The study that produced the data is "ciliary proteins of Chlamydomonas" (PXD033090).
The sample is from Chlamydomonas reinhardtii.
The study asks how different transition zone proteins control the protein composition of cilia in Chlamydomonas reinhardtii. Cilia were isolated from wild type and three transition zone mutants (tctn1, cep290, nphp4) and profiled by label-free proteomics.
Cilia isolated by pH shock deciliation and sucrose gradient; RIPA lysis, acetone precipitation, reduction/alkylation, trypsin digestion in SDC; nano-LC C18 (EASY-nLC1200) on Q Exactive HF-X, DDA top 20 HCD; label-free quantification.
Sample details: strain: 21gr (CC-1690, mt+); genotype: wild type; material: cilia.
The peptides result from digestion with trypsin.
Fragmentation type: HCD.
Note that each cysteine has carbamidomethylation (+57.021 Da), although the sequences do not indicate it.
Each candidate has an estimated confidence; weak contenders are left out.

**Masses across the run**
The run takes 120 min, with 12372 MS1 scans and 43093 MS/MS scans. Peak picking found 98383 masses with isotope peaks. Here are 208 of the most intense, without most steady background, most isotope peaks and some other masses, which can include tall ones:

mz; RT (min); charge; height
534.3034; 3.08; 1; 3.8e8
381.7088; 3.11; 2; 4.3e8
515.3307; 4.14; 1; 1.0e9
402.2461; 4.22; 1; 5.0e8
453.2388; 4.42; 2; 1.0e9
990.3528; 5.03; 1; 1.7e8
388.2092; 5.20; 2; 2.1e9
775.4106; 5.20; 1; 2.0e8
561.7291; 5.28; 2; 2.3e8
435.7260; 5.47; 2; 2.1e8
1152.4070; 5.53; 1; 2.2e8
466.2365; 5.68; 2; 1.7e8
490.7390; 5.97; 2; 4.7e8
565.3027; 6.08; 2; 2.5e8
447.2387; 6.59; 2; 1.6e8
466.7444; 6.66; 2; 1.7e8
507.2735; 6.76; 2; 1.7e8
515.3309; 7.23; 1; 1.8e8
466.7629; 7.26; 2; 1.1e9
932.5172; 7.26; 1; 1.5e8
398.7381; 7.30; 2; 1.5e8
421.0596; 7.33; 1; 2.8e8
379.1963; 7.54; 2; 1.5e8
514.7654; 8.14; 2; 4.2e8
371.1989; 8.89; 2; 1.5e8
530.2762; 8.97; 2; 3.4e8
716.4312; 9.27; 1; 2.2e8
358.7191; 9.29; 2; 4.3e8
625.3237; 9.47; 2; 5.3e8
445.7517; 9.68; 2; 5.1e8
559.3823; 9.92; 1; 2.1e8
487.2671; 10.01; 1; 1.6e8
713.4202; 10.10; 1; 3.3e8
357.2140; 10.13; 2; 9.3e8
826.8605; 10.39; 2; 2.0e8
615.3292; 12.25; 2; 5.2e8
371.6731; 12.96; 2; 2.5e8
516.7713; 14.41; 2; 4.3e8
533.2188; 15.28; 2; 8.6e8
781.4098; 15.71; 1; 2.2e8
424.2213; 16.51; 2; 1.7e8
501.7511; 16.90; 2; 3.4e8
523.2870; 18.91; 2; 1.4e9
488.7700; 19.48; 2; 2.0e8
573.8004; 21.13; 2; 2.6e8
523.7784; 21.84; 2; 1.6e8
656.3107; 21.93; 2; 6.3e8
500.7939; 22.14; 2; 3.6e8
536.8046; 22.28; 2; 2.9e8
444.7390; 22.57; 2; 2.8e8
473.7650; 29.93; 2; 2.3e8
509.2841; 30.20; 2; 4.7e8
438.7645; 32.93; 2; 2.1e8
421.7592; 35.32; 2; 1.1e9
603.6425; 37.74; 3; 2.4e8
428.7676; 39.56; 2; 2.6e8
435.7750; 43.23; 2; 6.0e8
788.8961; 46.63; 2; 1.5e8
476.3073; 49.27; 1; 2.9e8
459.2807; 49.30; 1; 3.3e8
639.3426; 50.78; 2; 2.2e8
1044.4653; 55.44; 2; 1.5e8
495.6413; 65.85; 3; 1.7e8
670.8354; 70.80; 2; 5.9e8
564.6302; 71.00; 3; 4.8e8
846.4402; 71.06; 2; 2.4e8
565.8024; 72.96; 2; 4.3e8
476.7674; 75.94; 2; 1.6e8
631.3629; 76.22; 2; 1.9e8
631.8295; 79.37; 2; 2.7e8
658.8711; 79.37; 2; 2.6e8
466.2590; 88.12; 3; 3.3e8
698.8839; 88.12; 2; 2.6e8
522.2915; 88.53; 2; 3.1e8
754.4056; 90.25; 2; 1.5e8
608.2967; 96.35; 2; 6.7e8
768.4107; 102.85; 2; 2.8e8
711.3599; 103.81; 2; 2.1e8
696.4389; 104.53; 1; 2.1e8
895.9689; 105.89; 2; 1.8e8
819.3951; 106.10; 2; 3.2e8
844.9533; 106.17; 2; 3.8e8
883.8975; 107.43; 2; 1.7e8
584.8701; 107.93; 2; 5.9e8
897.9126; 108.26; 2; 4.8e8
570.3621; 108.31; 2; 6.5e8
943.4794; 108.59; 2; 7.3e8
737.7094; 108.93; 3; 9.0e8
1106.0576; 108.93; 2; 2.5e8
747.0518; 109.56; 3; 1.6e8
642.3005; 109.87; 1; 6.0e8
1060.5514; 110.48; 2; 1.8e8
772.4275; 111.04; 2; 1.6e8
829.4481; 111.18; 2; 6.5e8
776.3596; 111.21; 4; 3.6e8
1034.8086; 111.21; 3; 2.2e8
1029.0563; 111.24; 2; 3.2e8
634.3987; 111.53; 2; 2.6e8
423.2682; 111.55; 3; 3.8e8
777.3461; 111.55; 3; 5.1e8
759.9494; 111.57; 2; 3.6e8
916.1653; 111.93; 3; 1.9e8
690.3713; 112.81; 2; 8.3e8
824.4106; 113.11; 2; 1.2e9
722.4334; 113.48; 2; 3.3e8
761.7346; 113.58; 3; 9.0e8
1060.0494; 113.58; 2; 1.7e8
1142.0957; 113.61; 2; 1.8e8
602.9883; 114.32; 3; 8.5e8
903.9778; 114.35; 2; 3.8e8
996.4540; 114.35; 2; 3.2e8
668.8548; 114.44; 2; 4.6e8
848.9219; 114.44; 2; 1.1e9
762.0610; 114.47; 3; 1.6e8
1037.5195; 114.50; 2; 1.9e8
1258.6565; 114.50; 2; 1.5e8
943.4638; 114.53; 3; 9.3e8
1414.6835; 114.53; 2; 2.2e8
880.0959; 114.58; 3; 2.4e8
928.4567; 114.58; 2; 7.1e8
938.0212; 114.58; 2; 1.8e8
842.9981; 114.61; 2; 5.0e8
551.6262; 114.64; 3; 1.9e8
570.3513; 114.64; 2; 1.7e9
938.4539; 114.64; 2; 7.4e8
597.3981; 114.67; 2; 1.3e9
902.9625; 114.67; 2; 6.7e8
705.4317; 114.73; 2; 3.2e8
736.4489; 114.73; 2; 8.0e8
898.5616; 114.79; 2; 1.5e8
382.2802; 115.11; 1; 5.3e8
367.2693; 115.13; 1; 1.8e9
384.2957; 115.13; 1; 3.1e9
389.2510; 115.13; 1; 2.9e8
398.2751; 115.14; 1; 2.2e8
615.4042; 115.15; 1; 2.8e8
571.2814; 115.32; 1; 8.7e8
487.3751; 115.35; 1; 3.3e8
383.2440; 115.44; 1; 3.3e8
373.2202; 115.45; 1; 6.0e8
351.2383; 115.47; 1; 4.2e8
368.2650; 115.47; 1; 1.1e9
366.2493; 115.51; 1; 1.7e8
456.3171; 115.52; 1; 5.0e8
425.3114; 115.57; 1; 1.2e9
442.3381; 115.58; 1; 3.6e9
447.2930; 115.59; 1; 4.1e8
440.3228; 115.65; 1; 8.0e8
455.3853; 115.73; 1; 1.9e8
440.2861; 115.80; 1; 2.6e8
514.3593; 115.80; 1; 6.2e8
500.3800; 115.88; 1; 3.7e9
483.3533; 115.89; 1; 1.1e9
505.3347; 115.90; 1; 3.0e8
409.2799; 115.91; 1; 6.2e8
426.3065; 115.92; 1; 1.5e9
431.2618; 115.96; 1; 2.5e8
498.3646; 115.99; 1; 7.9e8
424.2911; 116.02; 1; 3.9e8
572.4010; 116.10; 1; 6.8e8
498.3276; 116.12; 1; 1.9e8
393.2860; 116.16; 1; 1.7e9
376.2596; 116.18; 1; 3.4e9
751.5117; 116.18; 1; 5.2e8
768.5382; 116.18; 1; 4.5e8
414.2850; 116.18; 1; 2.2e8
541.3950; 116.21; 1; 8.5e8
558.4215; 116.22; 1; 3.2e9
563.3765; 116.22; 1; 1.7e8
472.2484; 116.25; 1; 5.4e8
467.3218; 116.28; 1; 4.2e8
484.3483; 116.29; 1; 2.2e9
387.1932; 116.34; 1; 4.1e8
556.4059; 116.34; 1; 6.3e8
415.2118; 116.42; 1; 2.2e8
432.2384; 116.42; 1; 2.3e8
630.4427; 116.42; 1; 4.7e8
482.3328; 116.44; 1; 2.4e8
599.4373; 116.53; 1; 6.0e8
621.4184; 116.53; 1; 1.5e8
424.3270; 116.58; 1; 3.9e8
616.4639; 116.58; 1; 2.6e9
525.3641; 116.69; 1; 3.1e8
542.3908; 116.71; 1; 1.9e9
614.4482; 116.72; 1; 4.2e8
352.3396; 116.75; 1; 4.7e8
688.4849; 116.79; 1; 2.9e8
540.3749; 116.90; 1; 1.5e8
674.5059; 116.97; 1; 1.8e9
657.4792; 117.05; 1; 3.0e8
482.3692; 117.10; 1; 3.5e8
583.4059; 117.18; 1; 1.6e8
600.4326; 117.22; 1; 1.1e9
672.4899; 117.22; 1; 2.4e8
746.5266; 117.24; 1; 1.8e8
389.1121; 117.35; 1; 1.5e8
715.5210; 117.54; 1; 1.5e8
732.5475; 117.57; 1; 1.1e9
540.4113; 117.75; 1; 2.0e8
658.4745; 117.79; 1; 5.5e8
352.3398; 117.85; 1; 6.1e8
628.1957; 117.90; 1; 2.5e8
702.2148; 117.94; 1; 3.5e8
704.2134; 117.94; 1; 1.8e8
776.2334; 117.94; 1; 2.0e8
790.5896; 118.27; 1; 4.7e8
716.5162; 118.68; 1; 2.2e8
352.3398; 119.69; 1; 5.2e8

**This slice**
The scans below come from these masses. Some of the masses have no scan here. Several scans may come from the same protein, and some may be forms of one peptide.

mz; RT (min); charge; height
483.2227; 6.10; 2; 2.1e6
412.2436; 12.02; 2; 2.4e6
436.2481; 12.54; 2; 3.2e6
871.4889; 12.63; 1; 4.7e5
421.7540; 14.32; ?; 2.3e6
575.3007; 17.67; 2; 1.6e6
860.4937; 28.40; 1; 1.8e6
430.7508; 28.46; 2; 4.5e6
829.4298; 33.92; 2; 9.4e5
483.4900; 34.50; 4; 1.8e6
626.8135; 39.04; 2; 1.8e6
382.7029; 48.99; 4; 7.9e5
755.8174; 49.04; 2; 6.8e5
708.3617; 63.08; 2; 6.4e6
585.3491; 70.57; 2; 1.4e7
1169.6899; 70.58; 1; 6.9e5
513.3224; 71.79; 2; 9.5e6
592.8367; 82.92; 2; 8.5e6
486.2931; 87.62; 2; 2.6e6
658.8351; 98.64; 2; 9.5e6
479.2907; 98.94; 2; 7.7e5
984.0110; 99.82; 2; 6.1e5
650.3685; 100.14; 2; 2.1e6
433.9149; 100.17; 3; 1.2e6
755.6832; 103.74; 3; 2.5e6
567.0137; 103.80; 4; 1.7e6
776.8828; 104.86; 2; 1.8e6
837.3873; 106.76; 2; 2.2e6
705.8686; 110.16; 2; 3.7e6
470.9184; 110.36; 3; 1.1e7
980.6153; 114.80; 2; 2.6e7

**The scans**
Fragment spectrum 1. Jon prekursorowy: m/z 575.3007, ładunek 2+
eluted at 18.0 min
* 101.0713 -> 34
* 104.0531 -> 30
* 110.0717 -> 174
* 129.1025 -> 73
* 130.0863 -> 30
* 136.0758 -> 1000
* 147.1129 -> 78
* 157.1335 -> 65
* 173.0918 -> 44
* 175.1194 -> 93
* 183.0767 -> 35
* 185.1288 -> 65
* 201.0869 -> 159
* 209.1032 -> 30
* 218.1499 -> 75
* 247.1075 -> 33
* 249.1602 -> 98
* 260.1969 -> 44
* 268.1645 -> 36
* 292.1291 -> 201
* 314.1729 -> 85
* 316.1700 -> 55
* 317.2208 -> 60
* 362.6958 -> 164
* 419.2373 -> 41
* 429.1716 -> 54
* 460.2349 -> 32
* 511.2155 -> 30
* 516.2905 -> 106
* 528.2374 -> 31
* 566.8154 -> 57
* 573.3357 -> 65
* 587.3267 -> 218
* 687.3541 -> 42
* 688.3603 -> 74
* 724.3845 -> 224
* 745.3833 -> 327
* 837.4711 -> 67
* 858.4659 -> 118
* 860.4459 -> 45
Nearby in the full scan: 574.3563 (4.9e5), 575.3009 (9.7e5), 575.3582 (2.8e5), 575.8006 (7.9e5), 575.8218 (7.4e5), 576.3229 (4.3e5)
Best match: AGYIGDQQVAK - 0.99
Identified fragments: 101.0713 a2, 129.1025 y1-H2O, 130.0863 y1-NH3, 136.0758 Imm-Y, 147.1129 y1, 218.1499 y2, 292.1291 b3, 317.2208 y3, 429.1716 internal-GDQQ, 573.3357 y5, 688.3603 y6, 745.3833 y7, 858.4659 y8

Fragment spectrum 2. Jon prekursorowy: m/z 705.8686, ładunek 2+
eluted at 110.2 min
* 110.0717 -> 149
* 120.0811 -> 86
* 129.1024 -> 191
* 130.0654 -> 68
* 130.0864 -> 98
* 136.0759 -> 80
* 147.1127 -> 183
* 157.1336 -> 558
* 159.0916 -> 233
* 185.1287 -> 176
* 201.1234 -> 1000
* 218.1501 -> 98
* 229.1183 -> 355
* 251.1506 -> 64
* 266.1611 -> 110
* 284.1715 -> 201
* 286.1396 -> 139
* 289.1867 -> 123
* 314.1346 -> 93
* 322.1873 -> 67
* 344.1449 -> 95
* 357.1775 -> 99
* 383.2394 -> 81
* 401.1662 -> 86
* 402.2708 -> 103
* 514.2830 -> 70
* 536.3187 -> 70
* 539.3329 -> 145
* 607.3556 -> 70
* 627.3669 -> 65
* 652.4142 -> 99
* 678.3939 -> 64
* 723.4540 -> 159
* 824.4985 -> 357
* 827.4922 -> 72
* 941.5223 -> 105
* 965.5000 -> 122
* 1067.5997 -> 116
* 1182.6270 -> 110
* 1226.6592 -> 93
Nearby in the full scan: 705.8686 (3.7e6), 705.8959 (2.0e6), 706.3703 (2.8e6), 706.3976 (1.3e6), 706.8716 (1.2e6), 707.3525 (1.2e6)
Best match: DLDGWTALHLAAK - 0.90
Identified fragments: 110.0717 Imm-H, 129.1024 y1-H2O, 130.0864 y1-NH3, 147.1127 y1, 159.0916 Imm-W, 201.1234 a2, 218.1501 y2, 229.1183 b2, 251.1506 internal-LH, 286.1396 internal-LDG, 289.1867 y3, 322.1873 internal-ALH, 344.1449 b3, 401.1662 b4, 402.2708 y4, 539.3329 y5, 652.4142 y6, 723.4540 y7, 824.4985 y8, 1067.5997 y10, 1182.6270 y11
Probably mixed in: AIDGLNSLLMVHK (2+), giving 185.1287 b2, 284.1715 y2, 357.1775 b4, 383.2394 y3, 514.2830 y4, 627.3669 y5, 941.5223 y8, 1226.6592 y11

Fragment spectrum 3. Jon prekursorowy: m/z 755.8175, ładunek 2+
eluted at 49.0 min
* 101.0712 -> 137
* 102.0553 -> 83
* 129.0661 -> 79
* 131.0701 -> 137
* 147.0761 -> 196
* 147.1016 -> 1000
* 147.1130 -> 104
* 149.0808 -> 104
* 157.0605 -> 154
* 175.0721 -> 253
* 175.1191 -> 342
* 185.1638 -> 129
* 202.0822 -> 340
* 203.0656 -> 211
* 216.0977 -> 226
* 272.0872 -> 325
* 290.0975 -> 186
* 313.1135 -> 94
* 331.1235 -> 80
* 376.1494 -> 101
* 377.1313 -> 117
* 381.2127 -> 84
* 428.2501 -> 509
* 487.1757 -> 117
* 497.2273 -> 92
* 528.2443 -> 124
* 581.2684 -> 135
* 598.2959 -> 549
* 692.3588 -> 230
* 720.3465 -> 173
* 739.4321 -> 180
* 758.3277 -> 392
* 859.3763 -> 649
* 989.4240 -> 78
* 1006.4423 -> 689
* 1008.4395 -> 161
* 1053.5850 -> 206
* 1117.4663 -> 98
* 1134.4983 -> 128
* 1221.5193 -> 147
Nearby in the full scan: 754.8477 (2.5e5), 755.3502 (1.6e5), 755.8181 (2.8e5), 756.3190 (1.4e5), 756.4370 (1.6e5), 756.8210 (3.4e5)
Best match: SSDSQFTCPYYR - 0.99
Identified fragments: 101.0712 Imm-Q, 147.0761 a2, 157.0605 b2-H2O, 175.0721 b2, 175.1191 y1, 203.0656 internal-SD, 216.0977 internal-SQ, 272.0872 b3-H2O, 290.0975 b3, 313.1135 internal-DSQ-H2O, 331.1235 internal-DSQ, 377.1313 b4, 487.1757 b5-H2O, 581.2684 y4-NH3, 598.2959 y4, 758.3277 y5, 859.3763 y6, 989.4240 y7-NH3, 1006.4423 y7, 1117.4663 y8-NH3, 1134.4983 y8, 1221.5193 y9

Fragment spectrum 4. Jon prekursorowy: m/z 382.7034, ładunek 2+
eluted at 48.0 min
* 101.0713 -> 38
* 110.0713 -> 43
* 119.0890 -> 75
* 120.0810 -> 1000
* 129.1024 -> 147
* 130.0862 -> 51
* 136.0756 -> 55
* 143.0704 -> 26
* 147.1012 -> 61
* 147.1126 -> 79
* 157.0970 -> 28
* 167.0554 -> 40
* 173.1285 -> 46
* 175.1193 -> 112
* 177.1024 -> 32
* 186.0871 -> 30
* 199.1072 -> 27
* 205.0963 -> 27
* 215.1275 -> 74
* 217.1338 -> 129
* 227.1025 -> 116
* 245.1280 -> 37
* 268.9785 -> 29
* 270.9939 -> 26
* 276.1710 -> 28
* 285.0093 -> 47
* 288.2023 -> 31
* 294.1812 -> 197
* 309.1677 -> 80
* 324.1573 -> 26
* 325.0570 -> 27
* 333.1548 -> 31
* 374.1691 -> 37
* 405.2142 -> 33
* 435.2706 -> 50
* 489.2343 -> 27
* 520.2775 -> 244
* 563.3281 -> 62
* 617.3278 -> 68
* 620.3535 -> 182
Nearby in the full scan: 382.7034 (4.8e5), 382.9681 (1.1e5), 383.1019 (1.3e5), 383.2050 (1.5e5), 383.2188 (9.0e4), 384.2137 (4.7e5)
Best match: unknown

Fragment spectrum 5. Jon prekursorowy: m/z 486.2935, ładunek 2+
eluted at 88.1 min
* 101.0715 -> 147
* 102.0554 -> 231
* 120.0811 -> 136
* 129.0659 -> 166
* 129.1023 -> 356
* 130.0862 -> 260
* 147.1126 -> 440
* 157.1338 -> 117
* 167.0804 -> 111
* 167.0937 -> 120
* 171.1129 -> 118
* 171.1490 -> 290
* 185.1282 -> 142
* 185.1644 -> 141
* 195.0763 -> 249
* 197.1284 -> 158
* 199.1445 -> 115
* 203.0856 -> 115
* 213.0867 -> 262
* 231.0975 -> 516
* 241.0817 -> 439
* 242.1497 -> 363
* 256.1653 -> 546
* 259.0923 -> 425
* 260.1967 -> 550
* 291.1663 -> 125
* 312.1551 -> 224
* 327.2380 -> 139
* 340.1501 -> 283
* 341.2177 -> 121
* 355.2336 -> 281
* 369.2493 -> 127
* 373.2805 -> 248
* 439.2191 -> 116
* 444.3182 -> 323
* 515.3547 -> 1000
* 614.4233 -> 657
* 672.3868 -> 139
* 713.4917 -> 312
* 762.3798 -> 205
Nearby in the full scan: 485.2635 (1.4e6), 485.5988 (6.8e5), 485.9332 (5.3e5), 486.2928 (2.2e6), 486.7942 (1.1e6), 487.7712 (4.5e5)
Best match: EEVVAALLK - 0.99
Identified fragments: 102.0554 a1, 129.1023 y1-H2O, 130.0862 y1-NH3, 147.1126 y1, 157.1338 internal-AL-CO, 171.1129 internal-VA, 171.1490 internal-VV-CO, 185.1282 internal-AL, 199.1445 internal-VV, 231.0975 a2, 241.0817 b2-H2O, 242.1497 internal-VAA, 256.1653 internal-AAL, 259.0923 b2, 260.1967 y2, 340.1501 b3-H2O, 341.2177 internal-VVAA, 355.2336 internal-VAAL, 369.2493 internal-AALL, 373.2805 y3, 439.2191 b4-H2O, 444.3182 y4, 515.3547 y5, 614.4233 y6, 713.4917 y7

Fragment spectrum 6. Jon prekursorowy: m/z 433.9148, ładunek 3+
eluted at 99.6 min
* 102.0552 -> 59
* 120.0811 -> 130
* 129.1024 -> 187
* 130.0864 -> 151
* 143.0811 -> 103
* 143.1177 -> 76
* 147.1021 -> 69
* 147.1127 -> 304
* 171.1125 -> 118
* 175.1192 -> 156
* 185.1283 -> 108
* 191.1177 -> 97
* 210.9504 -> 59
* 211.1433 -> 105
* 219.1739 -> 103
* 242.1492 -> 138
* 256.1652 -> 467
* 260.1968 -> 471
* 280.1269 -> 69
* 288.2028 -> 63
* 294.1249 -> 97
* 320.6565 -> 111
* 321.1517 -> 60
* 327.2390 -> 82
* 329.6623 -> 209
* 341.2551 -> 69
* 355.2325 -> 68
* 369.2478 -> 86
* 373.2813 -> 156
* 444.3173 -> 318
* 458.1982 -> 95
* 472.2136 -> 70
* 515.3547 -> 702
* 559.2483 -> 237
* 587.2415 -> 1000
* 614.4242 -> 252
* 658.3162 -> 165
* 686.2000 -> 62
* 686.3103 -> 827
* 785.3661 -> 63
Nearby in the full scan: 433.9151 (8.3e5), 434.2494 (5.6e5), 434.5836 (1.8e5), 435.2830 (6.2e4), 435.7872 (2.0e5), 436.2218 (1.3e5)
Against scan 5, the neutral mass is about 328.15 Da heavier. Shared peaks include that scan's y1, y2, y3, y4, y5 and y6. Moved by the same mass: that scan's b2 to 587.2415 (b5 here).
Best match: DGREEVVAALLK - 0.99
Identified fragments: 102.0552 Imm-E, 129.1024 y1-H2O, 130.0864 y1-NH3, 143.0811 internal-AA, 143.1177 internal-VA-CO, 147.1127 y1, 171.1125 internal-VA, 185.1283 internal-AL, 242.1492 internal-VAA, 256.1652 internal-AAL, 260.1968 y2, 294.1249 b5^2, 355.2325 internal-VAAL, 369.2478 internal-AALL, 373.2813 y3, 444.3173 y4, 458.1982 b4, 472.2136 internal-GREE, 515.3547 y5, 559.2483 a5, 587.2415 b5, 614.4242 y6, 658.3162 a6, 686.3103 b6

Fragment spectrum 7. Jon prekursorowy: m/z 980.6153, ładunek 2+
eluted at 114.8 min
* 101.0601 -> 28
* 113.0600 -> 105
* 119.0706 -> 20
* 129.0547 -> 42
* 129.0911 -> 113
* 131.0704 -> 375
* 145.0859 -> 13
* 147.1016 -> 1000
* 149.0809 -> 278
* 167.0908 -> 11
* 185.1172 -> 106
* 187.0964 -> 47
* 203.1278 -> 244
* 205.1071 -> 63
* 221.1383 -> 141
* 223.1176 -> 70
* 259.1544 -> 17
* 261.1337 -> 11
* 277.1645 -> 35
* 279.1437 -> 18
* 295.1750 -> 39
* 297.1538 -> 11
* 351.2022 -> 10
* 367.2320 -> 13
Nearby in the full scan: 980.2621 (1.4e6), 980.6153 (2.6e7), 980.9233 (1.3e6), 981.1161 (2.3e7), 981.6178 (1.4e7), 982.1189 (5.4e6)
Best match: not identified

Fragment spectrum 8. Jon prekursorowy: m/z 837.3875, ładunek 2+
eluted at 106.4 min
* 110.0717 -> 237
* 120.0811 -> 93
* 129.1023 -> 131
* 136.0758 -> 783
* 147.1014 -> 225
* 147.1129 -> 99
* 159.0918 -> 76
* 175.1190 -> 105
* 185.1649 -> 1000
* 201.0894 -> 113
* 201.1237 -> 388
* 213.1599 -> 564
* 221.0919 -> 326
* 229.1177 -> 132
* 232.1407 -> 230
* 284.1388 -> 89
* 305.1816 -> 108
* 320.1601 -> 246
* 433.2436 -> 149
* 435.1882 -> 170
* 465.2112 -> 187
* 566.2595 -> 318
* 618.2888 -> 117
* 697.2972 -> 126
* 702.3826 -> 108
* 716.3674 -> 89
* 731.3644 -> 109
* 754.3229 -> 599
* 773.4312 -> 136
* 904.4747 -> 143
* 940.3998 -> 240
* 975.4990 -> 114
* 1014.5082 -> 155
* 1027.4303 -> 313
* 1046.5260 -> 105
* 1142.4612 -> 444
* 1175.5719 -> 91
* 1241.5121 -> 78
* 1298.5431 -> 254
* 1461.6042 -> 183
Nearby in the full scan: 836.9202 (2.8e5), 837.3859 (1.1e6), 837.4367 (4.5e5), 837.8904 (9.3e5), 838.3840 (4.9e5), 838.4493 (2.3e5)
Best match: LVYGVDSWGMTCGTK - 0.99
Identified fragments: 129.1023 y1-H2O, 136.0758 Imm-Y, 147.1129 y1, 159.0918 Imm-W, 185.1649 a2, 213.1599 b2, 221.0919 internal-YG, 305.1816 y3, 320.1601 internal-VYG, 433.2436 b4, 435.1882 internal-YGVD, 465.2112 y4, 566.2595 y5, 697.2972 y6, 716.3674 b7-H2O, 754.3229 y7, 940.3998 y8, 1027.4303 y9, 1142.4612 y10, 1241.5121 y11, 1298.5431 y12, 1461.6042 y13

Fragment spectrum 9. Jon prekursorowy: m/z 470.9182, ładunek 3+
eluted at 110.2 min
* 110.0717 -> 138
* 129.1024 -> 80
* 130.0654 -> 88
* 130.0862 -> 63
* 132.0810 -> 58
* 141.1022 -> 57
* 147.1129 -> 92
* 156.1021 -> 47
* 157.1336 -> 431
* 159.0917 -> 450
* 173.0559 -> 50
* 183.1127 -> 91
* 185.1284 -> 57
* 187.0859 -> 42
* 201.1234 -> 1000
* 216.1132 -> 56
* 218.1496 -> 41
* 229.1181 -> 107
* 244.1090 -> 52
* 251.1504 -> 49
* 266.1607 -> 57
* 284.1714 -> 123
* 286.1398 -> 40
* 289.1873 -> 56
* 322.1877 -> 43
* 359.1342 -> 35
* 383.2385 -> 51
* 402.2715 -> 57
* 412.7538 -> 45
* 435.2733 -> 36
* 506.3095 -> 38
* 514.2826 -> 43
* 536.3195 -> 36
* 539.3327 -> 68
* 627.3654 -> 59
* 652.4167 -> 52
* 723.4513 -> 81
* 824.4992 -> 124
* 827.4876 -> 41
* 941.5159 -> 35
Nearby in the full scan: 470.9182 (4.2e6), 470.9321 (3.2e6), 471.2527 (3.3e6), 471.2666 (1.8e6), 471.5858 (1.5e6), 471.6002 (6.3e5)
The same neutral mass as scan 2, in a different charge state and at about the same time. The peaks in common include scan 2's y1, y2, y3, y4, y5, y6, y7 and y8.
Best match: DLDGWTALHLAAK - 0.99
Identified fragments: 110.0717 Imm-H, 129.1024 y1-H2O, 130.0862 y1-NH3, 147.1129 y1, 157.1336 internal-AL-CO, 159.0917 Imm-W, 173.0559 internal-DG, 185.1284 internal-AL, 201.1234 a2, 216.1132 internal-GW-CO, 218.1496 y2, 229.1181 b2, 244.1090 internal-GW, 251.1504 internal-LH, 286.1398 internal-LDG, 289.1873 y3, 322.1877 internal-ALH, 359.1342 internal-DGW, 402.2715 y4, 412.7538 y8^2, 435.2733 internal-ALHL, 539.3327 y5, 652.4167 y6, 723.4513 y7, 824.4992 y8

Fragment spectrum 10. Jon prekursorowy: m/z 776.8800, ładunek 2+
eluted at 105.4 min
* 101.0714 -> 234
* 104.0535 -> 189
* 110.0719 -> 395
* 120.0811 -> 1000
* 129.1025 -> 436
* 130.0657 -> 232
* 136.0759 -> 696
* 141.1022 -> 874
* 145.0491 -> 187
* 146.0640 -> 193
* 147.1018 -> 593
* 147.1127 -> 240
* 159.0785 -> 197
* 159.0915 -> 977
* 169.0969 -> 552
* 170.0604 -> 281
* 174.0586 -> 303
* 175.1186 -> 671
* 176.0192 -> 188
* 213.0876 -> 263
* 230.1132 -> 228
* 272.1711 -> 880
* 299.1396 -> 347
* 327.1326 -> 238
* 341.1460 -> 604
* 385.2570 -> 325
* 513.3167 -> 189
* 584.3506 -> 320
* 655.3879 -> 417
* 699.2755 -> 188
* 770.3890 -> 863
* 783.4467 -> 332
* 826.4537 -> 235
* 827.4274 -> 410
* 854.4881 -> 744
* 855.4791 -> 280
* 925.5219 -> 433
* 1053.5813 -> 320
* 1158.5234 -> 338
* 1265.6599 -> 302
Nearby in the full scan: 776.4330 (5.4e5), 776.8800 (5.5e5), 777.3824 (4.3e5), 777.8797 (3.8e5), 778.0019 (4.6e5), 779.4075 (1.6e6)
Best match: [Acetyl]-MNPDQAAQAAQLPR - 0.99
Identified fragments: 101.0714 Imm-Q, 104.0535 Imm-M, 146.0640 a1, 174.0586 b1, 175.1186 y1, 272.1711 y2, 327.1326 internal-NPD, 341.1460 internal-PDQ, 385.2570 y3, 513.3167 y4, 584.3506 y5, 655.3879 y6, 699.2755 b6, 783.4467 y7, 854.4881 y8, 925.5219 y9, 1053.5813 y10, 1265.6599 y12

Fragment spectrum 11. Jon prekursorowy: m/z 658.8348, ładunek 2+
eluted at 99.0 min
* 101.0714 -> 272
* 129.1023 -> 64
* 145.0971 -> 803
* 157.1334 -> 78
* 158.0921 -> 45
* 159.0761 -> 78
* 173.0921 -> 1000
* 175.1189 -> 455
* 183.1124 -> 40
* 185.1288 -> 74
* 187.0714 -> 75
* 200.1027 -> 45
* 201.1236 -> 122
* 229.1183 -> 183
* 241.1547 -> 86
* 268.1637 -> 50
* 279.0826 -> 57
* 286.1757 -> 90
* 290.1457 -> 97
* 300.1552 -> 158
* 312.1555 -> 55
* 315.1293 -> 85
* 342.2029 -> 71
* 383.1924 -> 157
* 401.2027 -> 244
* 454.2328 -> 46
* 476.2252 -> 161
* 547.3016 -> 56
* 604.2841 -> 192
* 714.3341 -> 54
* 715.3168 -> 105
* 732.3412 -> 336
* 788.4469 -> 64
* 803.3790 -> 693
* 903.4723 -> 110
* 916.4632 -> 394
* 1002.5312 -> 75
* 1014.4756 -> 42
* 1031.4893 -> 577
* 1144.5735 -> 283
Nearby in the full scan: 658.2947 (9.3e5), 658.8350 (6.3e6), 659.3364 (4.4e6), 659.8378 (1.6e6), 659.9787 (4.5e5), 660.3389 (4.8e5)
Best match: TALDLAQQWDR - 0.99
Identified fragments: 101.0714 Imm-Q, 145.0971 a2, 157.1334 internal-AL-CO, 158.0921 y1-NH3, 173.0921 b2, 175.1189 y1, 185.1288 internal-AL, 200.1027 internal-AQ, 201.1236 internal-LD-CO, 229.1183 internal-LD, 268.1637 b3-H2O, 286.1757 b3, 290.1457 y2, 300.1552 internal-ALD, 342.2029 internal-LDL, 383.1924 b4-H2O, 401.2027 b4, 476.2252 y3, 604.2841 y4, 714.3341 y5-H2O, 715.3168 y5-NH3, 732.3412 y5, 803.3790 y6, 916.4632 y7, 1031.4893 y8, 1144.5735 y9

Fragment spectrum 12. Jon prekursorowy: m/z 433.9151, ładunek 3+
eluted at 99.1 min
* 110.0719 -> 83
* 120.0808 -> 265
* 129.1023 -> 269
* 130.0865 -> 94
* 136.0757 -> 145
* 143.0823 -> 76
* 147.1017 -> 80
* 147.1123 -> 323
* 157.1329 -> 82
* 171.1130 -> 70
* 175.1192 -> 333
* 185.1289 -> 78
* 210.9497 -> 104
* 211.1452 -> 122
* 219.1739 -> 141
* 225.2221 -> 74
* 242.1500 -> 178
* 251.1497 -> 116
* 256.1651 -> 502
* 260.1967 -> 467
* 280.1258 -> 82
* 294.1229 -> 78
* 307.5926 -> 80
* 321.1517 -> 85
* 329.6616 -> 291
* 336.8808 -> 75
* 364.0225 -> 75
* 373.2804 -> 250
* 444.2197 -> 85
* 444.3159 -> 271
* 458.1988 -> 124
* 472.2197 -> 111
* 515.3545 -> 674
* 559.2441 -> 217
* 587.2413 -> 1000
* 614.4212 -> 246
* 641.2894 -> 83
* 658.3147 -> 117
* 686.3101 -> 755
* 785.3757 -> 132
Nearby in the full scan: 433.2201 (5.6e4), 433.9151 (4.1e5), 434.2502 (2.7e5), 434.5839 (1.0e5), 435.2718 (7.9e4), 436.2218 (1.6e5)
Same precursor as scan 6. The peaks in common include that scan's b5^2, b6, y1, y2, y3, y4, y5 and y6.
Best match: DGREEVVAALLK - 0.99
Identified fragments: 129.1023 y1-H2O, 130.0865 y1-NH3, 143.0823 internal-AA, 147.1123 y1, 157.1329 internal-AL-CO, 171.1130 internal-VA, 185.1289 internal-AL, 242.1500 internal-VAA, 256.1651 internal-AAL, 260.1967 y2, 294.1229 b5^2, 373.2804 y3, 444.3159 y4, 458.1988 b4, 515.3545 y5, 559.2441 a5, 587.2413 b5, 614.4212 y6, 658.3147 a6, 686.3101 b6, 785.3757 b7

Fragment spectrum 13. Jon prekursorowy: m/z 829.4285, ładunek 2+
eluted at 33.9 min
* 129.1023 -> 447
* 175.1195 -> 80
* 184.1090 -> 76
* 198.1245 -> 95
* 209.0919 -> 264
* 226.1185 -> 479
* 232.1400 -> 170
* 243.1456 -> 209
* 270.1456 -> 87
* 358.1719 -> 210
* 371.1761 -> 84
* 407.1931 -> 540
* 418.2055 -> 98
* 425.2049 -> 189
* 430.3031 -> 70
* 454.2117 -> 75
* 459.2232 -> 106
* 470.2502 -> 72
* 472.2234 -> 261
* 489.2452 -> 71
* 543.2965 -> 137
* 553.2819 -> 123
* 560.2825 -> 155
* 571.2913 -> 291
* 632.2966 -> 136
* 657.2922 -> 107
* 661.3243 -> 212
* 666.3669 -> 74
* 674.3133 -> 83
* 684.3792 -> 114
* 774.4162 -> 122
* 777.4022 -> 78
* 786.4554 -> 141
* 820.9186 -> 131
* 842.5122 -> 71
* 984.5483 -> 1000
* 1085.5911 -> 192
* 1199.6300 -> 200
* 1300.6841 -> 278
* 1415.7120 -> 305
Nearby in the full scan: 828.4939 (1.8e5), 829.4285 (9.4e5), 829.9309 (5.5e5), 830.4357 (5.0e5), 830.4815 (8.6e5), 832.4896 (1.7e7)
Best match: NKDTNTPLLTAAGEGR - 0.99
Identified fragments: 175.1195 y1, 226.1185 b2-NH3, 232.1400 y2, 243.1456 b2, 358.1719 b3, 418.2055 y4, 459.2232 b4, 472.2234 y5-NH3, 489.2452 y5, 543.2965 y11^2, 560.2825 y6, 657.2922 b6-NH3, 661.3243 y7, 674.3133 b6, 774.4162 y8, 820.9186 precursor-NH3^2, 984.5483 y10, 1085.5911 y11, 1199.6300 y12, 1300.6841 y13, 1415.7120 y14

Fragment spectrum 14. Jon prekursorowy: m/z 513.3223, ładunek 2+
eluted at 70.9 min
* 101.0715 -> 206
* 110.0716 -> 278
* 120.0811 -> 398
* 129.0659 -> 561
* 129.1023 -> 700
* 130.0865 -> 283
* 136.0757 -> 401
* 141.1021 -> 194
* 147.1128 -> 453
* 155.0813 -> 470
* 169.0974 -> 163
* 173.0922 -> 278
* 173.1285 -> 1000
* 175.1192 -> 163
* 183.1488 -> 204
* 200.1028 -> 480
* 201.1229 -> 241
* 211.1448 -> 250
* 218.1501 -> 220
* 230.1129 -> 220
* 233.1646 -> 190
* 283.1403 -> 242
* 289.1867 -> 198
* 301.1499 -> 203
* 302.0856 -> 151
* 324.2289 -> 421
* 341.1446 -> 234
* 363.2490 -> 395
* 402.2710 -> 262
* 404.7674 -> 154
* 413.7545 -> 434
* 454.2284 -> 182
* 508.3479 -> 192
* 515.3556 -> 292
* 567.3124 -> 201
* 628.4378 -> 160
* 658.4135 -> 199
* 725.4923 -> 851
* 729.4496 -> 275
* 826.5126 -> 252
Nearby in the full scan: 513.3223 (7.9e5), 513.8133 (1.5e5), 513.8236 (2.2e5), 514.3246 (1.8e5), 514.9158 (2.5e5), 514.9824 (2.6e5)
Best match: AGATPLLLAAK - 0.99
Identified fragments: 101.0715 a2, 129.0659 b2, 129.1023 y1-H2O, 130.0865 y1-NH3, 147.1128 y1, 155.0813 internal-AT-H2O, 173.0922 internal-AT, 183.1488 internal-PL-CO, 200.1028 b3, 201.1229 y2-NH3, 211.1448 internal-PL, 218.1501 y2, 230.1129 internal-GAT, 283.1403 b4-H2O, 289.1867 y3, 301.1499 b4, 324.2289 internal-PLL, 363.2490 y7^2, 402.2710 y4, 404.7674 y8-H2O^2, 508.3479 internal-PLLLA, 515.3556 y5, 628.4378 y6, 725.4923 y7

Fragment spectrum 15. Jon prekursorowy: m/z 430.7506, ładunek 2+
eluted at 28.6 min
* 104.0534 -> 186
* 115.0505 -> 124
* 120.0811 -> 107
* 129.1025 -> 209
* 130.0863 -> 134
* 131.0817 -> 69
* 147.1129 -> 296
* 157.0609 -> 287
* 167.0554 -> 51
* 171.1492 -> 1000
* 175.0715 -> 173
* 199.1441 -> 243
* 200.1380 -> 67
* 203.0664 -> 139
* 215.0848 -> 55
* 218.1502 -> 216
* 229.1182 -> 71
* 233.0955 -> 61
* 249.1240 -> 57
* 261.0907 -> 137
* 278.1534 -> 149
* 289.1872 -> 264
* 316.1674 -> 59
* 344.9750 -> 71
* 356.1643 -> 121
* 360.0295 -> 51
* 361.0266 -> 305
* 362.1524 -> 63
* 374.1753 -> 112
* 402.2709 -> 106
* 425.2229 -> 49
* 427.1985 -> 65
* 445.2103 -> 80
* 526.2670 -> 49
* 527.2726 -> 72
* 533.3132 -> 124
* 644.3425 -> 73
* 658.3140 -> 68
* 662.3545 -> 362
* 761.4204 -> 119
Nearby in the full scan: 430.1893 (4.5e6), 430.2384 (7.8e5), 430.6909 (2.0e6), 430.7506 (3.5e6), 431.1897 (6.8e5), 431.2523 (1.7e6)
Best match: VVEMLAAK - 0.99
Identified fragments: 104.0534 Imm-M, 129.1025 y1-H2O, 130.0863 y1-NH3, 147.1129 y1, 171.1492 a2, 199.1441 b2, 200.1380 y2-H2O, 218.1502 y2, 229.1182 internal-VE, 233.0955 internal-EM-CO, 261.0907 internal-EM, 289.1872 y3, 316.1674 internal-MLA, 356.1643 internal-EML-H2O, 374.1753 internal-EML, 402.2709 y4, 445.2103 internal-EMLA, 533.3132 y5, 644.3425 y6-H2O, 662.3545 y6, 761.4204 y7

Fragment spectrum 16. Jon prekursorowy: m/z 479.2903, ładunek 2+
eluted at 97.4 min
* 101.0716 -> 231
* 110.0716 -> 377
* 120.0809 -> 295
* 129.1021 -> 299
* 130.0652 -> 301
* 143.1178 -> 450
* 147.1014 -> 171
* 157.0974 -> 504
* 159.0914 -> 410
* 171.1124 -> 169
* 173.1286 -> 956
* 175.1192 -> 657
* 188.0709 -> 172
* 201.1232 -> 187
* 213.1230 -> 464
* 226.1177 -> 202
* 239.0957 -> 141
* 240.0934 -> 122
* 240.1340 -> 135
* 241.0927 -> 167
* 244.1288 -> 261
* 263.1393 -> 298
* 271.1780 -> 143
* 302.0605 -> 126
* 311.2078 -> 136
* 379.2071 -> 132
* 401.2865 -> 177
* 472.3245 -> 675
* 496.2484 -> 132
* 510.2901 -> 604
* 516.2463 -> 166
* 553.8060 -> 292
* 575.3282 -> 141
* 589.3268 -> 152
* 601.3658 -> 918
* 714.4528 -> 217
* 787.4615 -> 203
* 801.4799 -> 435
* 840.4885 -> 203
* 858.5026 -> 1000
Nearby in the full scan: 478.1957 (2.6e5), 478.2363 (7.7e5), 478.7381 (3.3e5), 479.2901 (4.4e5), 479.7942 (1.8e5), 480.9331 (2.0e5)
Best match: VGSLEALLR - 0.99
Identified fragments: 129.1021 a2, 157.0974 b2, 173.1286 internal-SL-CO, 175.1192 y1, 201.1232 internal-SL, 226.1177 b3-H2O, 244.1288 b3, 271.1780 y2-NH3, 401.2865 y3, 472.3245 y4, 601.3658 y5, 714.4528 y6, 801.4799 y7, 840.4885 y8-H2O, 858.5026 y8

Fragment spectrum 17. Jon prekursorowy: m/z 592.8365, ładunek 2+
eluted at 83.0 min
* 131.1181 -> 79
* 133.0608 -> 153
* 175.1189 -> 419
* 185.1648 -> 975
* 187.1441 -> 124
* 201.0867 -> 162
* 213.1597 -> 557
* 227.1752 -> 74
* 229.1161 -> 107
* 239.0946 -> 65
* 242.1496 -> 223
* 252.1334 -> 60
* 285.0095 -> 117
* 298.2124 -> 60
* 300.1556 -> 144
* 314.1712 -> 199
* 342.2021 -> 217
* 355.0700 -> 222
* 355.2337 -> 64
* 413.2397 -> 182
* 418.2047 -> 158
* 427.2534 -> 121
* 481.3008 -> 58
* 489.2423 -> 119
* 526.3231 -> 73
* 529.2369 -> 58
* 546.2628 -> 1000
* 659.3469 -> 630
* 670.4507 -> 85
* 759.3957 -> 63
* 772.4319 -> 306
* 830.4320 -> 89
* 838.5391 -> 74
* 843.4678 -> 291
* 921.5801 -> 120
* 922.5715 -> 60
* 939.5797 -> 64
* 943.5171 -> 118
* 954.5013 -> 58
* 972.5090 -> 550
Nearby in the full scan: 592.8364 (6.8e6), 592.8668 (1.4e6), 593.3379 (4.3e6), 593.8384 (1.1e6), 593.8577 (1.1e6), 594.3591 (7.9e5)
Best match: LVEALLGAGADR - 0.99
Identified fragments: 175.1189 y1, 185.1648 a2, 201.0867 internal-EA, 213.1597 b2, 227.1752 internal-LL, 229.1161 internal-VE, 242.1496 internal-LGA, 298.2124 internal-ALL, 300.1556 internal-VEA, 314.1712 internal-EAL, 342.2021 b3, 355.2337 internal-ALLG, 413.2397 b4, 418.2047 y4, 427.2534 internal-EALL, 489.2423 y5, 526.3231 b5, 529.2369 y6-NH3, 546.2628 y6, 659.3469 y7, 772.4319 y8, 843.4678 y9, 954.5013 y10-H2O, 972.5090 y10

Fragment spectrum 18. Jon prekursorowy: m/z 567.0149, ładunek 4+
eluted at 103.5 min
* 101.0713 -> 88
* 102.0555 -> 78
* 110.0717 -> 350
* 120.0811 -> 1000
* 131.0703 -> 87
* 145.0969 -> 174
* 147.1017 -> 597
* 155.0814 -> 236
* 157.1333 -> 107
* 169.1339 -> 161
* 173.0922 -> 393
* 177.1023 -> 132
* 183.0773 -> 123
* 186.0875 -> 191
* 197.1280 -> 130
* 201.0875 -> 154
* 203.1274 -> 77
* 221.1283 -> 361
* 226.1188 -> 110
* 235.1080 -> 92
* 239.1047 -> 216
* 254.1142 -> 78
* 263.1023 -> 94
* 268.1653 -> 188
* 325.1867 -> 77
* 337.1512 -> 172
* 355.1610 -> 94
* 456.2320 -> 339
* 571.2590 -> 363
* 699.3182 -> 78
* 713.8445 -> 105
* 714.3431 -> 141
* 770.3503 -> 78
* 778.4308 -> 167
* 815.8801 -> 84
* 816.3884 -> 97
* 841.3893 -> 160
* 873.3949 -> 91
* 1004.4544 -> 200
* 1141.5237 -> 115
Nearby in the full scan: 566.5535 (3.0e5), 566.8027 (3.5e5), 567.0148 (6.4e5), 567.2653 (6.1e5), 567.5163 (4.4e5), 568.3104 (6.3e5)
Best match: EAATFDGFTALHYAAQN[Deamidated]GHSR - 0.98
Identified fragments: 101.0713 Imm-Q, 102.0555 a1, 110.0717 Imm-H, 120.0811 Imm-F, 173.0922 a2, 183.0773 b2-H2O, 201.0875 b2, 235.1080 internal-YA, 254.1142 b3-H2O, 263.1023 internal-FD, 355.1610 b4-H2O, 456.2320 y4, 571.2590 y5, 699.3182 y6, 713.8445 y13^2, 714.3431 y13^2 isotope, 770.3503 y7, 815.8801 y15^2, 816.3884 y15^2 isotope, 841.3893 y8, 873.3949 y16^2, 1004.4544 y9, 1141.5237 y10

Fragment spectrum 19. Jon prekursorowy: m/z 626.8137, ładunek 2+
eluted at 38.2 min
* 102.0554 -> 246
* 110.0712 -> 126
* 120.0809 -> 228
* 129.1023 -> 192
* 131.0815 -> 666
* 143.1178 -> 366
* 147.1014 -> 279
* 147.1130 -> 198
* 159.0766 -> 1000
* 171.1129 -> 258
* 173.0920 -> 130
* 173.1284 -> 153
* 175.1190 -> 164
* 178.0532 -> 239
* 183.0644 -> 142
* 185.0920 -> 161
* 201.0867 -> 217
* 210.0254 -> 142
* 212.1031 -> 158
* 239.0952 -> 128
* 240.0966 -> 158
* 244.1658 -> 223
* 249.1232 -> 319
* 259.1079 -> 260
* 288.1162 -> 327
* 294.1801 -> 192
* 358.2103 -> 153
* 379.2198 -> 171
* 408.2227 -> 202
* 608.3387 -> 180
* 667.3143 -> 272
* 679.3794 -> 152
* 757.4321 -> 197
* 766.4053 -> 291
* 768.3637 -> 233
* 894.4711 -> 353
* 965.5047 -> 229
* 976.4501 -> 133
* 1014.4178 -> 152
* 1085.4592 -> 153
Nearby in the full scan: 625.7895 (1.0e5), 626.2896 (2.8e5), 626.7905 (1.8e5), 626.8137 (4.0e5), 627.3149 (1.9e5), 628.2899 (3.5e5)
Best match: SAEAGASASLNFK - 0.99
Identified fragments: 102.0554 Imm-E, 120.0809 Imm-F, 129.1023 y1-H2O, 131.0815 a2, 147.1130 y1, 159.0766 b2, 173.0920 internal-AE-CO, 201.0867 internal-AE, 288.1162 b3, 294.1801 y2, 408.2227 y3, 608.3387 y5, 679.3794 y6, 766.4053 y7, 894.4711 y9, 965.5047 y10

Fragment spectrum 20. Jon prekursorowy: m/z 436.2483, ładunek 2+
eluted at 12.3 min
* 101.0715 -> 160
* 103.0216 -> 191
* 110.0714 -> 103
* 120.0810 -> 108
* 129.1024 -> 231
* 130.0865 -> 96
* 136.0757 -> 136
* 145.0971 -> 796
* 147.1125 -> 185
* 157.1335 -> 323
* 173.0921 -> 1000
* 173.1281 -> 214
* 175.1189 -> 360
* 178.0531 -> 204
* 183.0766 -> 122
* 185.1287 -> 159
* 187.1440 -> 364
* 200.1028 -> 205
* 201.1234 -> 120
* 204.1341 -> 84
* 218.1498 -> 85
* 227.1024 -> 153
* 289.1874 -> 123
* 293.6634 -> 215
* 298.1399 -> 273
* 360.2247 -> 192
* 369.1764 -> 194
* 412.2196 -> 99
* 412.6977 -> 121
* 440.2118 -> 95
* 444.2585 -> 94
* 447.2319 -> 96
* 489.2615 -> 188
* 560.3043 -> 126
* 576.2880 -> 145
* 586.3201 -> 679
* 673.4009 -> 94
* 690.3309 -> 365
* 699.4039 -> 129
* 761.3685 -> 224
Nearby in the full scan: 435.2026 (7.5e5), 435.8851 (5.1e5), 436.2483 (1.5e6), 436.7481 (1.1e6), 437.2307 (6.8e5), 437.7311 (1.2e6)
Best match: TALPEAAAK - 0.99
Identified fragments: 129.1024 y1-H2O, 130.0865 y1-NH3, 145.0971 a2, 147.1125 y1, 157.1335 internal-AL-CO, 173.0921 b2, 185.1287 internal-AL, 201.1234 y2-NH3, 218.1498 y2, 227.1024 internal-PE, 289.1874 y3, 293.6634 y6^2, 298.1399 internal-PEA, 360.2247 y4, 369.1764 internal-PEAA, 440.2118 internal-PEAAA, 489.2615 y5, 586.3201 y6, 699.4039 y7

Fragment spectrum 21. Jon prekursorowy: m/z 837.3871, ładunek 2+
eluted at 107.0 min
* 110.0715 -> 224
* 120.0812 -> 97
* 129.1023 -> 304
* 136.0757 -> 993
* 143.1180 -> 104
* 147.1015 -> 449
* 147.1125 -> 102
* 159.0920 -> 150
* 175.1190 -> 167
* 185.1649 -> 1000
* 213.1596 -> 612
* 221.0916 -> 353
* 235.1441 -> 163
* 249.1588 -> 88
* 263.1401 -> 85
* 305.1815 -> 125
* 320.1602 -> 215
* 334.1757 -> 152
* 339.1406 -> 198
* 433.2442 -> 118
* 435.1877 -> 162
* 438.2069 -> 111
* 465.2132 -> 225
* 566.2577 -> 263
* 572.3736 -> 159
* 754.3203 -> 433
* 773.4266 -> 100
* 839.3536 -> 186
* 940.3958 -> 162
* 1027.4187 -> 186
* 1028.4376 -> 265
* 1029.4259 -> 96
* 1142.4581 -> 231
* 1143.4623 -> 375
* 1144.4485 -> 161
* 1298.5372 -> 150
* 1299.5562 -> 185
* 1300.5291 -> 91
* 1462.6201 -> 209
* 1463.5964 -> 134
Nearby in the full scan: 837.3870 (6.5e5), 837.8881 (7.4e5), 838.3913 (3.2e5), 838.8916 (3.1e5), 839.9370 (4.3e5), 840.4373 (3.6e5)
The same precursor as scan 8. Recurring here: that scan's y1, y3, y4, y5, y7, y8, y10 and y12.
Best match: LVYGVDSWGMTCGTK - 0.99
Identified fragments: 129.1023 y1-H2O, 136.0757 Imm-Y, 147.1125 y1, 159.0920 Imm-W, 185.1649 a2, 213.1596 b2, 221.0916 internal-YG, 235.1441 internal-VY-CO, 263.1401 internal-VY, 305.1815 y3, 320.1602 internal-VYG, 433.2442 b4, 435.1877 internal-YGVD, 465.2132 y4, 566.2577 y5, 754.3203 y7, 940.3958 y8, 1142.4581 y10, 1298.5372 y12

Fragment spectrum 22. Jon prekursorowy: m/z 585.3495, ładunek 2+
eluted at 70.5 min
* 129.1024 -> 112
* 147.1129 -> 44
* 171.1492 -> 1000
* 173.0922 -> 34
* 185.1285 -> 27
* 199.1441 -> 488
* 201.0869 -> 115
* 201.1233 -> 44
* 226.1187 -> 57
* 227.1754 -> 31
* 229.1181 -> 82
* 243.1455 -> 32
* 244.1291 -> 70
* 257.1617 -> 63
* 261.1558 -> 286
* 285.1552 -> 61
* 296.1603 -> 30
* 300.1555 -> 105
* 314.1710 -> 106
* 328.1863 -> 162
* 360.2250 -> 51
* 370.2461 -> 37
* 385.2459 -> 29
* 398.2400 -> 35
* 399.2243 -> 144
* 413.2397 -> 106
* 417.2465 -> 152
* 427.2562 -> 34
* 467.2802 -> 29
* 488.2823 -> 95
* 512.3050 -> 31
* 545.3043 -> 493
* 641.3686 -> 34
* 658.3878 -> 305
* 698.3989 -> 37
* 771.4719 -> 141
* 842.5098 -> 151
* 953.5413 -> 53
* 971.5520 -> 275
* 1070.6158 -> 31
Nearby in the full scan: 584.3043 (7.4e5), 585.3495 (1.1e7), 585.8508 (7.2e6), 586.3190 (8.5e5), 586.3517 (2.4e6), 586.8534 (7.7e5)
Best match: VVEALLGAGVNK - 0.99
Identified fragments: 129.1024 y1-H2O, 147.1129 y1, 171.1492 a2, 173.0922 internal-EA-CO, 185.1285 internal-AL, 199.1441 b2, 201.0869 internal-EA, 201.1233 internal-VE-CO, 227.1754 internal-LL, 229.1181 internal-VE, 243.1455 y2-H2O, 244.1291 y2-NH3, 261.1558 y2, 285.1552 internal-GAGV, 296.1603 internal-EAL-H2O, 300.1555 internal-VEA, 314.1710 internal-EAL, 328.1863 b3, 360.2250 y3, 399.2243 b4, 413.2397 internal-VEAL, 417.2465 y4, 427.2562 internal-EALL, 488.2823 y5, 512.3050 b5, 545.3043 y6, 658.3878 y7, 771.4719 y8, 842.5098 y9, 953.5413 y10-H2O, 971.5520 y10, 1070.6158 y11

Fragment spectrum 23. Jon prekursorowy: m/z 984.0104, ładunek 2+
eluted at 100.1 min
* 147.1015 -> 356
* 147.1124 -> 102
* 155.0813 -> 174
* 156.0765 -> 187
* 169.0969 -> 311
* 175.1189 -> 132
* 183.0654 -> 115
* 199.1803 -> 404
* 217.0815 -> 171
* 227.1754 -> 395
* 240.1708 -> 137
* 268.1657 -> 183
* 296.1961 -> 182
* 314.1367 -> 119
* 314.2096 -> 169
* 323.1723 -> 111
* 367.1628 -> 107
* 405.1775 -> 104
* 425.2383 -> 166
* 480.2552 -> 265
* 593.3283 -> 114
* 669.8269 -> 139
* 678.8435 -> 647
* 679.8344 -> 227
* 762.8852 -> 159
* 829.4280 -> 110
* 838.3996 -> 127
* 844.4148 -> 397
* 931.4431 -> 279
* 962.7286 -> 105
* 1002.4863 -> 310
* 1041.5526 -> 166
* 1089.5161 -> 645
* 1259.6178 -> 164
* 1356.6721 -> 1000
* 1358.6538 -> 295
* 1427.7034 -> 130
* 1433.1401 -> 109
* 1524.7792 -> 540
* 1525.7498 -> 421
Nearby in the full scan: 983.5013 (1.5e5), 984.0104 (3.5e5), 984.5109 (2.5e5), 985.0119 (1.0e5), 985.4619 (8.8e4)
Best match: LLSEPAPGISASPSEENLR - 0.99
Identified fragments: 155.0813 internal-PG, 169.0969 internal-PA, 175.1189 y1, 199.1803 a2, 217.0815 internal-SE, 227.1754 b2, 268.1657 internal-PGI, 296.1961 b3-H2O, 314.1367 internal-SEP, 314.2096 b3, 323.1723 internal-PAPG, 425.2383 b4-H2O, 593.3283 b6-H2O, 669.8269 y13-H2O^2, 678.8435 y13^2, 762.8852 y15^2, 844.4148 y7, 931.4431 y8, 1002.4863 y9, 1089.5161 y10, 1259.6178 y12, 1356.6721 y13, 1427.7034 y14, 1524.7792 y15

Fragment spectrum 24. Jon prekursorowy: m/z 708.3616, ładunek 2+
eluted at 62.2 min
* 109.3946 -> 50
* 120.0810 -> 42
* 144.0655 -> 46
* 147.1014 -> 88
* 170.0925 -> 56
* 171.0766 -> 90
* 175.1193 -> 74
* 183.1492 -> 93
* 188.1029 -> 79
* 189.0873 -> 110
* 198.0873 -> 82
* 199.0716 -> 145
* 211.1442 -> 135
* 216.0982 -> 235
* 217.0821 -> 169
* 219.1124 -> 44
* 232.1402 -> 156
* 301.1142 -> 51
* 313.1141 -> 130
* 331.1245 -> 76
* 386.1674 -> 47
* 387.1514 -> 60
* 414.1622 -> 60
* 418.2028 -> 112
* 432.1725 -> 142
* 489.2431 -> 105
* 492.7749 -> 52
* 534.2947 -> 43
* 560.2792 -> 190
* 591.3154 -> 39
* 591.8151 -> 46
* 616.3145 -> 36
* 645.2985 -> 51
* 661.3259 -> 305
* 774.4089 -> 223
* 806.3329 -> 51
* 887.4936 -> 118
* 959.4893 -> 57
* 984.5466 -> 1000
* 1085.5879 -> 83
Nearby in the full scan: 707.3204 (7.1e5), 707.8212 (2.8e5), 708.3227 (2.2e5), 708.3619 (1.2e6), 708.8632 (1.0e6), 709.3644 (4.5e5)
Compared with scan 13, the neutral mass is about 242.13 Da lighter. Shared peaks include scan 13's y2, y4, y5, y6, y7, y8, y10 and y11. Shifted by that mass: scan 13's b6 to 432.1725 (b4 here).
Best match: DTNTPLLTAAGEGR - 0.99
Identified fragments: 175.1193 y1, 183.1492 internal-PL-CO, 188.1029 internal-TN-CO, 189.0873 a2, 198.0873 internal-TN-H2O, 199.0716 b2-H2O, 211.1442 internal-PL, 216.0982 internal-TN, 217.0821 b2, 232.1402 y2, 313.1141 b3-H2O, 331.1245 b3, 414.1622 b4-H2O, 418.2028 y4, 432.1725 b4, 489.2431 y5, 492.7749 y10^2, 534.2947 y11-H2O^2, 560.2792 y6, 591.3154 y12-H2O^2, 591.8151 y12-NH3^2, 661.3259 y7, 774.4089 y8, 887.4936 y9, 984.5466 y10, 1085.5879 y11

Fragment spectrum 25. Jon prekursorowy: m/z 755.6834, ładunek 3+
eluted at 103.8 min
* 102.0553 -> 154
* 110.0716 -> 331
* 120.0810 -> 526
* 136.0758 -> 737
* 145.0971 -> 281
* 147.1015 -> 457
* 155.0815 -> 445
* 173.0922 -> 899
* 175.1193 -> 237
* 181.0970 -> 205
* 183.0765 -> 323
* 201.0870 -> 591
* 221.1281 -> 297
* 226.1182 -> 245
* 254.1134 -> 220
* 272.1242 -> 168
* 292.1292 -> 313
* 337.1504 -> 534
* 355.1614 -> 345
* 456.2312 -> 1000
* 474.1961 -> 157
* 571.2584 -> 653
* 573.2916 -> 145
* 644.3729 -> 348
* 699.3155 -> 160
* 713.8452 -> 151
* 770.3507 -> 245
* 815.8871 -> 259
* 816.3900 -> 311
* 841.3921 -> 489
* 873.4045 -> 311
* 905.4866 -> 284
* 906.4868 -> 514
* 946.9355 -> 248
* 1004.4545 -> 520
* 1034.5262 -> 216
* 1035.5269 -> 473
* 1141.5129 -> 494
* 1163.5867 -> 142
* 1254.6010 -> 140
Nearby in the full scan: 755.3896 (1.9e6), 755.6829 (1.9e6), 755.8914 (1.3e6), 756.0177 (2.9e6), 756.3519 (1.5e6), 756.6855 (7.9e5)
Same neutral mass as scan 18, in a different charge state and at about the same time. Shared peaks include scan 18's y6, y7, y8, y9, y10, y13^2, y15^2 and y16^2.
Best match: EAATFDGFTALHYAAQN[Deamidated]GHSR - 0.95
Identified fragments: 102.0553 a1, 110.0716 Imm-H, 120.0810 Imm-F, 136.0758 Imm-Y, 173.0922 a2, 175.1193 y1, 183.0765 b2-H2O, 201.0870 b2, 254.1134 b3-H2O, 272.1242 b3, 355.1614 b4-H2O, 456.2312 y4, 571.2584 y5, 699.3155 y6, 713.8452 y13^2, 770.3507 y7, 815.8871 y15^2, 816.3900 y15^2 isotope, 841.3921 y8, 873.4045 y16^2, 946.9355 y17^2, 1004.4545 y9, 1141.5129 y10, 1254.6010 y11

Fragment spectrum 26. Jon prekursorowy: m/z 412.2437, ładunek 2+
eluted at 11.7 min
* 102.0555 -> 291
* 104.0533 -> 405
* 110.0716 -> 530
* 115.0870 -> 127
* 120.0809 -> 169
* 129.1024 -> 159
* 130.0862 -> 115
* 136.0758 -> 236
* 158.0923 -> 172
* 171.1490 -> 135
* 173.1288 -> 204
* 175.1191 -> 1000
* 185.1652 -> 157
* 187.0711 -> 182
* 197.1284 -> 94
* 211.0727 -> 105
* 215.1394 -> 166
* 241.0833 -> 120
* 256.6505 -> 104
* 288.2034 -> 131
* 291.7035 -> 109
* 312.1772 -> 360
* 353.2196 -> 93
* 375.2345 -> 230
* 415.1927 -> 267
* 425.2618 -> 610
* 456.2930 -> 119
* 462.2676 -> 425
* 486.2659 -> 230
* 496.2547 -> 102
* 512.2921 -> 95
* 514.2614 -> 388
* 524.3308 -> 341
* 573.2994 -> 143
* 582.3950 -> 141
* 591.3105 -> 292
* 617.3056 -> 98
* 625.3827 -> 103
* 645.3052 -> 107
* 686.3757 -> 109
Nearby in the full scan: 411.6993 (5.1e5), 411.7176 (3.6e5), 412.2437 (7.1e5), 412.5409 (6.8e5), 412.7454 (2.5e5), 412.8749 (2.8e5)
Best match: EGLVIHR - 0.99
Identified fragments: 102.0555 a1, 110.0716 Imm-H, 158.0923 y1-NH3, 175.1191 y1, 187.0711 b2, 312.1772 y2, 425.2618 y3, 524.3308 y4

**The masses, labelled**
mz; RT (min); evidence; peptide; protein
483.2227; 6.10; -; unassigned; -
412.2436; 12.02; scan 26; EGLVIHR; Choline transporter-like protein (A0A2K3E635)
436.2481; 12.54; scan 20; TALPEAAAK; Choline transporter-like protein (A0A2K3E635)
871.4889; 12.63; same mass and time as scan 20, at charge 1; TALPEAAAK; Choline transporter-like protein (A0A2K3E635)
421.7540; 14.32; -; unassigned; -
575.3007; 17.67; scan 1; AGYIGDQQVAK; Choline transporter-like protein (A0A2K3E635)
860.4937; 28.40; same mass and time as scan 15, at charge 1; VVEMLAAK; Uncharacterized protein (A0A2K3CS38)
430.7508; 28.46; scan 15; VVEMLAAK; Uncharacterized protein (A0A2K3CS38)
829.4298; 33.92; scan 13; NKDTNTPLLTAAGEGR; Uncharacterized protein (A0A2K3CS38)
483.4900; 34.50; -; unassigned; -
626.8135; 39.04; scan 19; SAEAGASASLNFK; Choline transporter-like protein (A0A2K3E635)
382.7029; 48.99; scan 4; unassigned; -
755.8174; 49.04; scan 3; SSDSQFTCPYYR; Choline transporter-like protein (A0A2K3E635)
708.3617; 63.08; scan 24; DTNTPLLTAAGEGR; Uncharacterized protein (A0A2K3CS38)
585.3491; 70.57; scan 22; VVEALLGAGVNK; Uncharacterized protein (A0A2K3CS38)
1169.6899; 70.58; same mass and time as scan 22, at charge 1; VVEALLGAGVNK; Uncharacterized protein (A0A2K3CS38)
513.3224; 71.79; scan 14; AGATPLLLAAK; Uncharacterized protein (A0A2K3CS38)
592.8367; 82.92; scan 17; LVEALLGAGADR; Uncharacterized protein (A0A2K3CS38)
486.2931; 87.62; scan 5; EEVVAALLK; Uncharacterized protein (A0A2K3CS38)
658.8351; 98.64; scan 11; TALDLAQQWDR; Uncharacterized protein (A0A2K3CS38)
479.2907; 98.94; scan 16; VGSLEALLR; Uncharacterized protein (A0A2K3CS38)
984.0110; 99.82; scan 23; LLSEPAPGISASPSEENLR; Uncharacterized protein (A8HQ77)
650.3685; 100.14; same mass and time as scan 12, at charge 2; DGREEVVAALLK; Uncharacterized protein (A0A2K3CS38)
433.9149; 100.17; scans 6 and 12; DGREEVVAALLK; Uncharacterized protein (A0A2K3CS38)
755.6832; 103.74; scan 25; EAATFDGFTALHYAAQN[Deamidated]GHSR; Uncharacterized protein (A0A2K3CS38)
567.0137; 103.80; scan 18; EAATFDGFTALHYAAQN[Deamidated]GHSR; Uncharacterized protein (A0A2K3CS38)
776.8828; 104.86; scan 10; [Acetyl]-MNPDQAAQAAQLPR; Uncharacterized protein (A8HQ77)
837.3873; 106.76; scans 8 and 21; LVYGVDSWGMTCGTK; Choline transporter-like protein (A0A2K3E635)
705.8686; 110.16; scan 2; DLDGWTALHLAAK; Uncharacterized protein (A0A2K3CS38)
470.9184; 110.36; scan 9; DLDGWTALHLAAK; Uncharacterized protein (A0A2K3CS38)
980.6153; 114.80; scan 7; unassigned; -

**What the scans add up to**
- Scans 1, 3, 8, 19, 20, 21 and 26: 6 peptides of Choline transporter-like protein (CHLRE_01g021500v5, A0A2K3E635). These scans cover residues 12-18, 52-66, 123-134, 331-341, 443-455 and 791-799 of its 803 residues.
- Scans 2, 5, 6, 9, 11, 12, 13, 14, 15, 16, 17, 18, 22, 24 and 25: 12 peptides of Uncharacterized protein (CHLRE_17g746697v5, A0A2K3CS38). These scans cover residues 87-102, 105-116, 230-240, 258-290, 390-398, 440-464, 478-488 and 491-498 of its 504 residues.
- Scans 10 and 23: 2 peptides of Uncharacterized protein (CHLRE_01g026600v5, A8HQ77). These scans cover residues 1-14 and 23-41 of its 158 residues.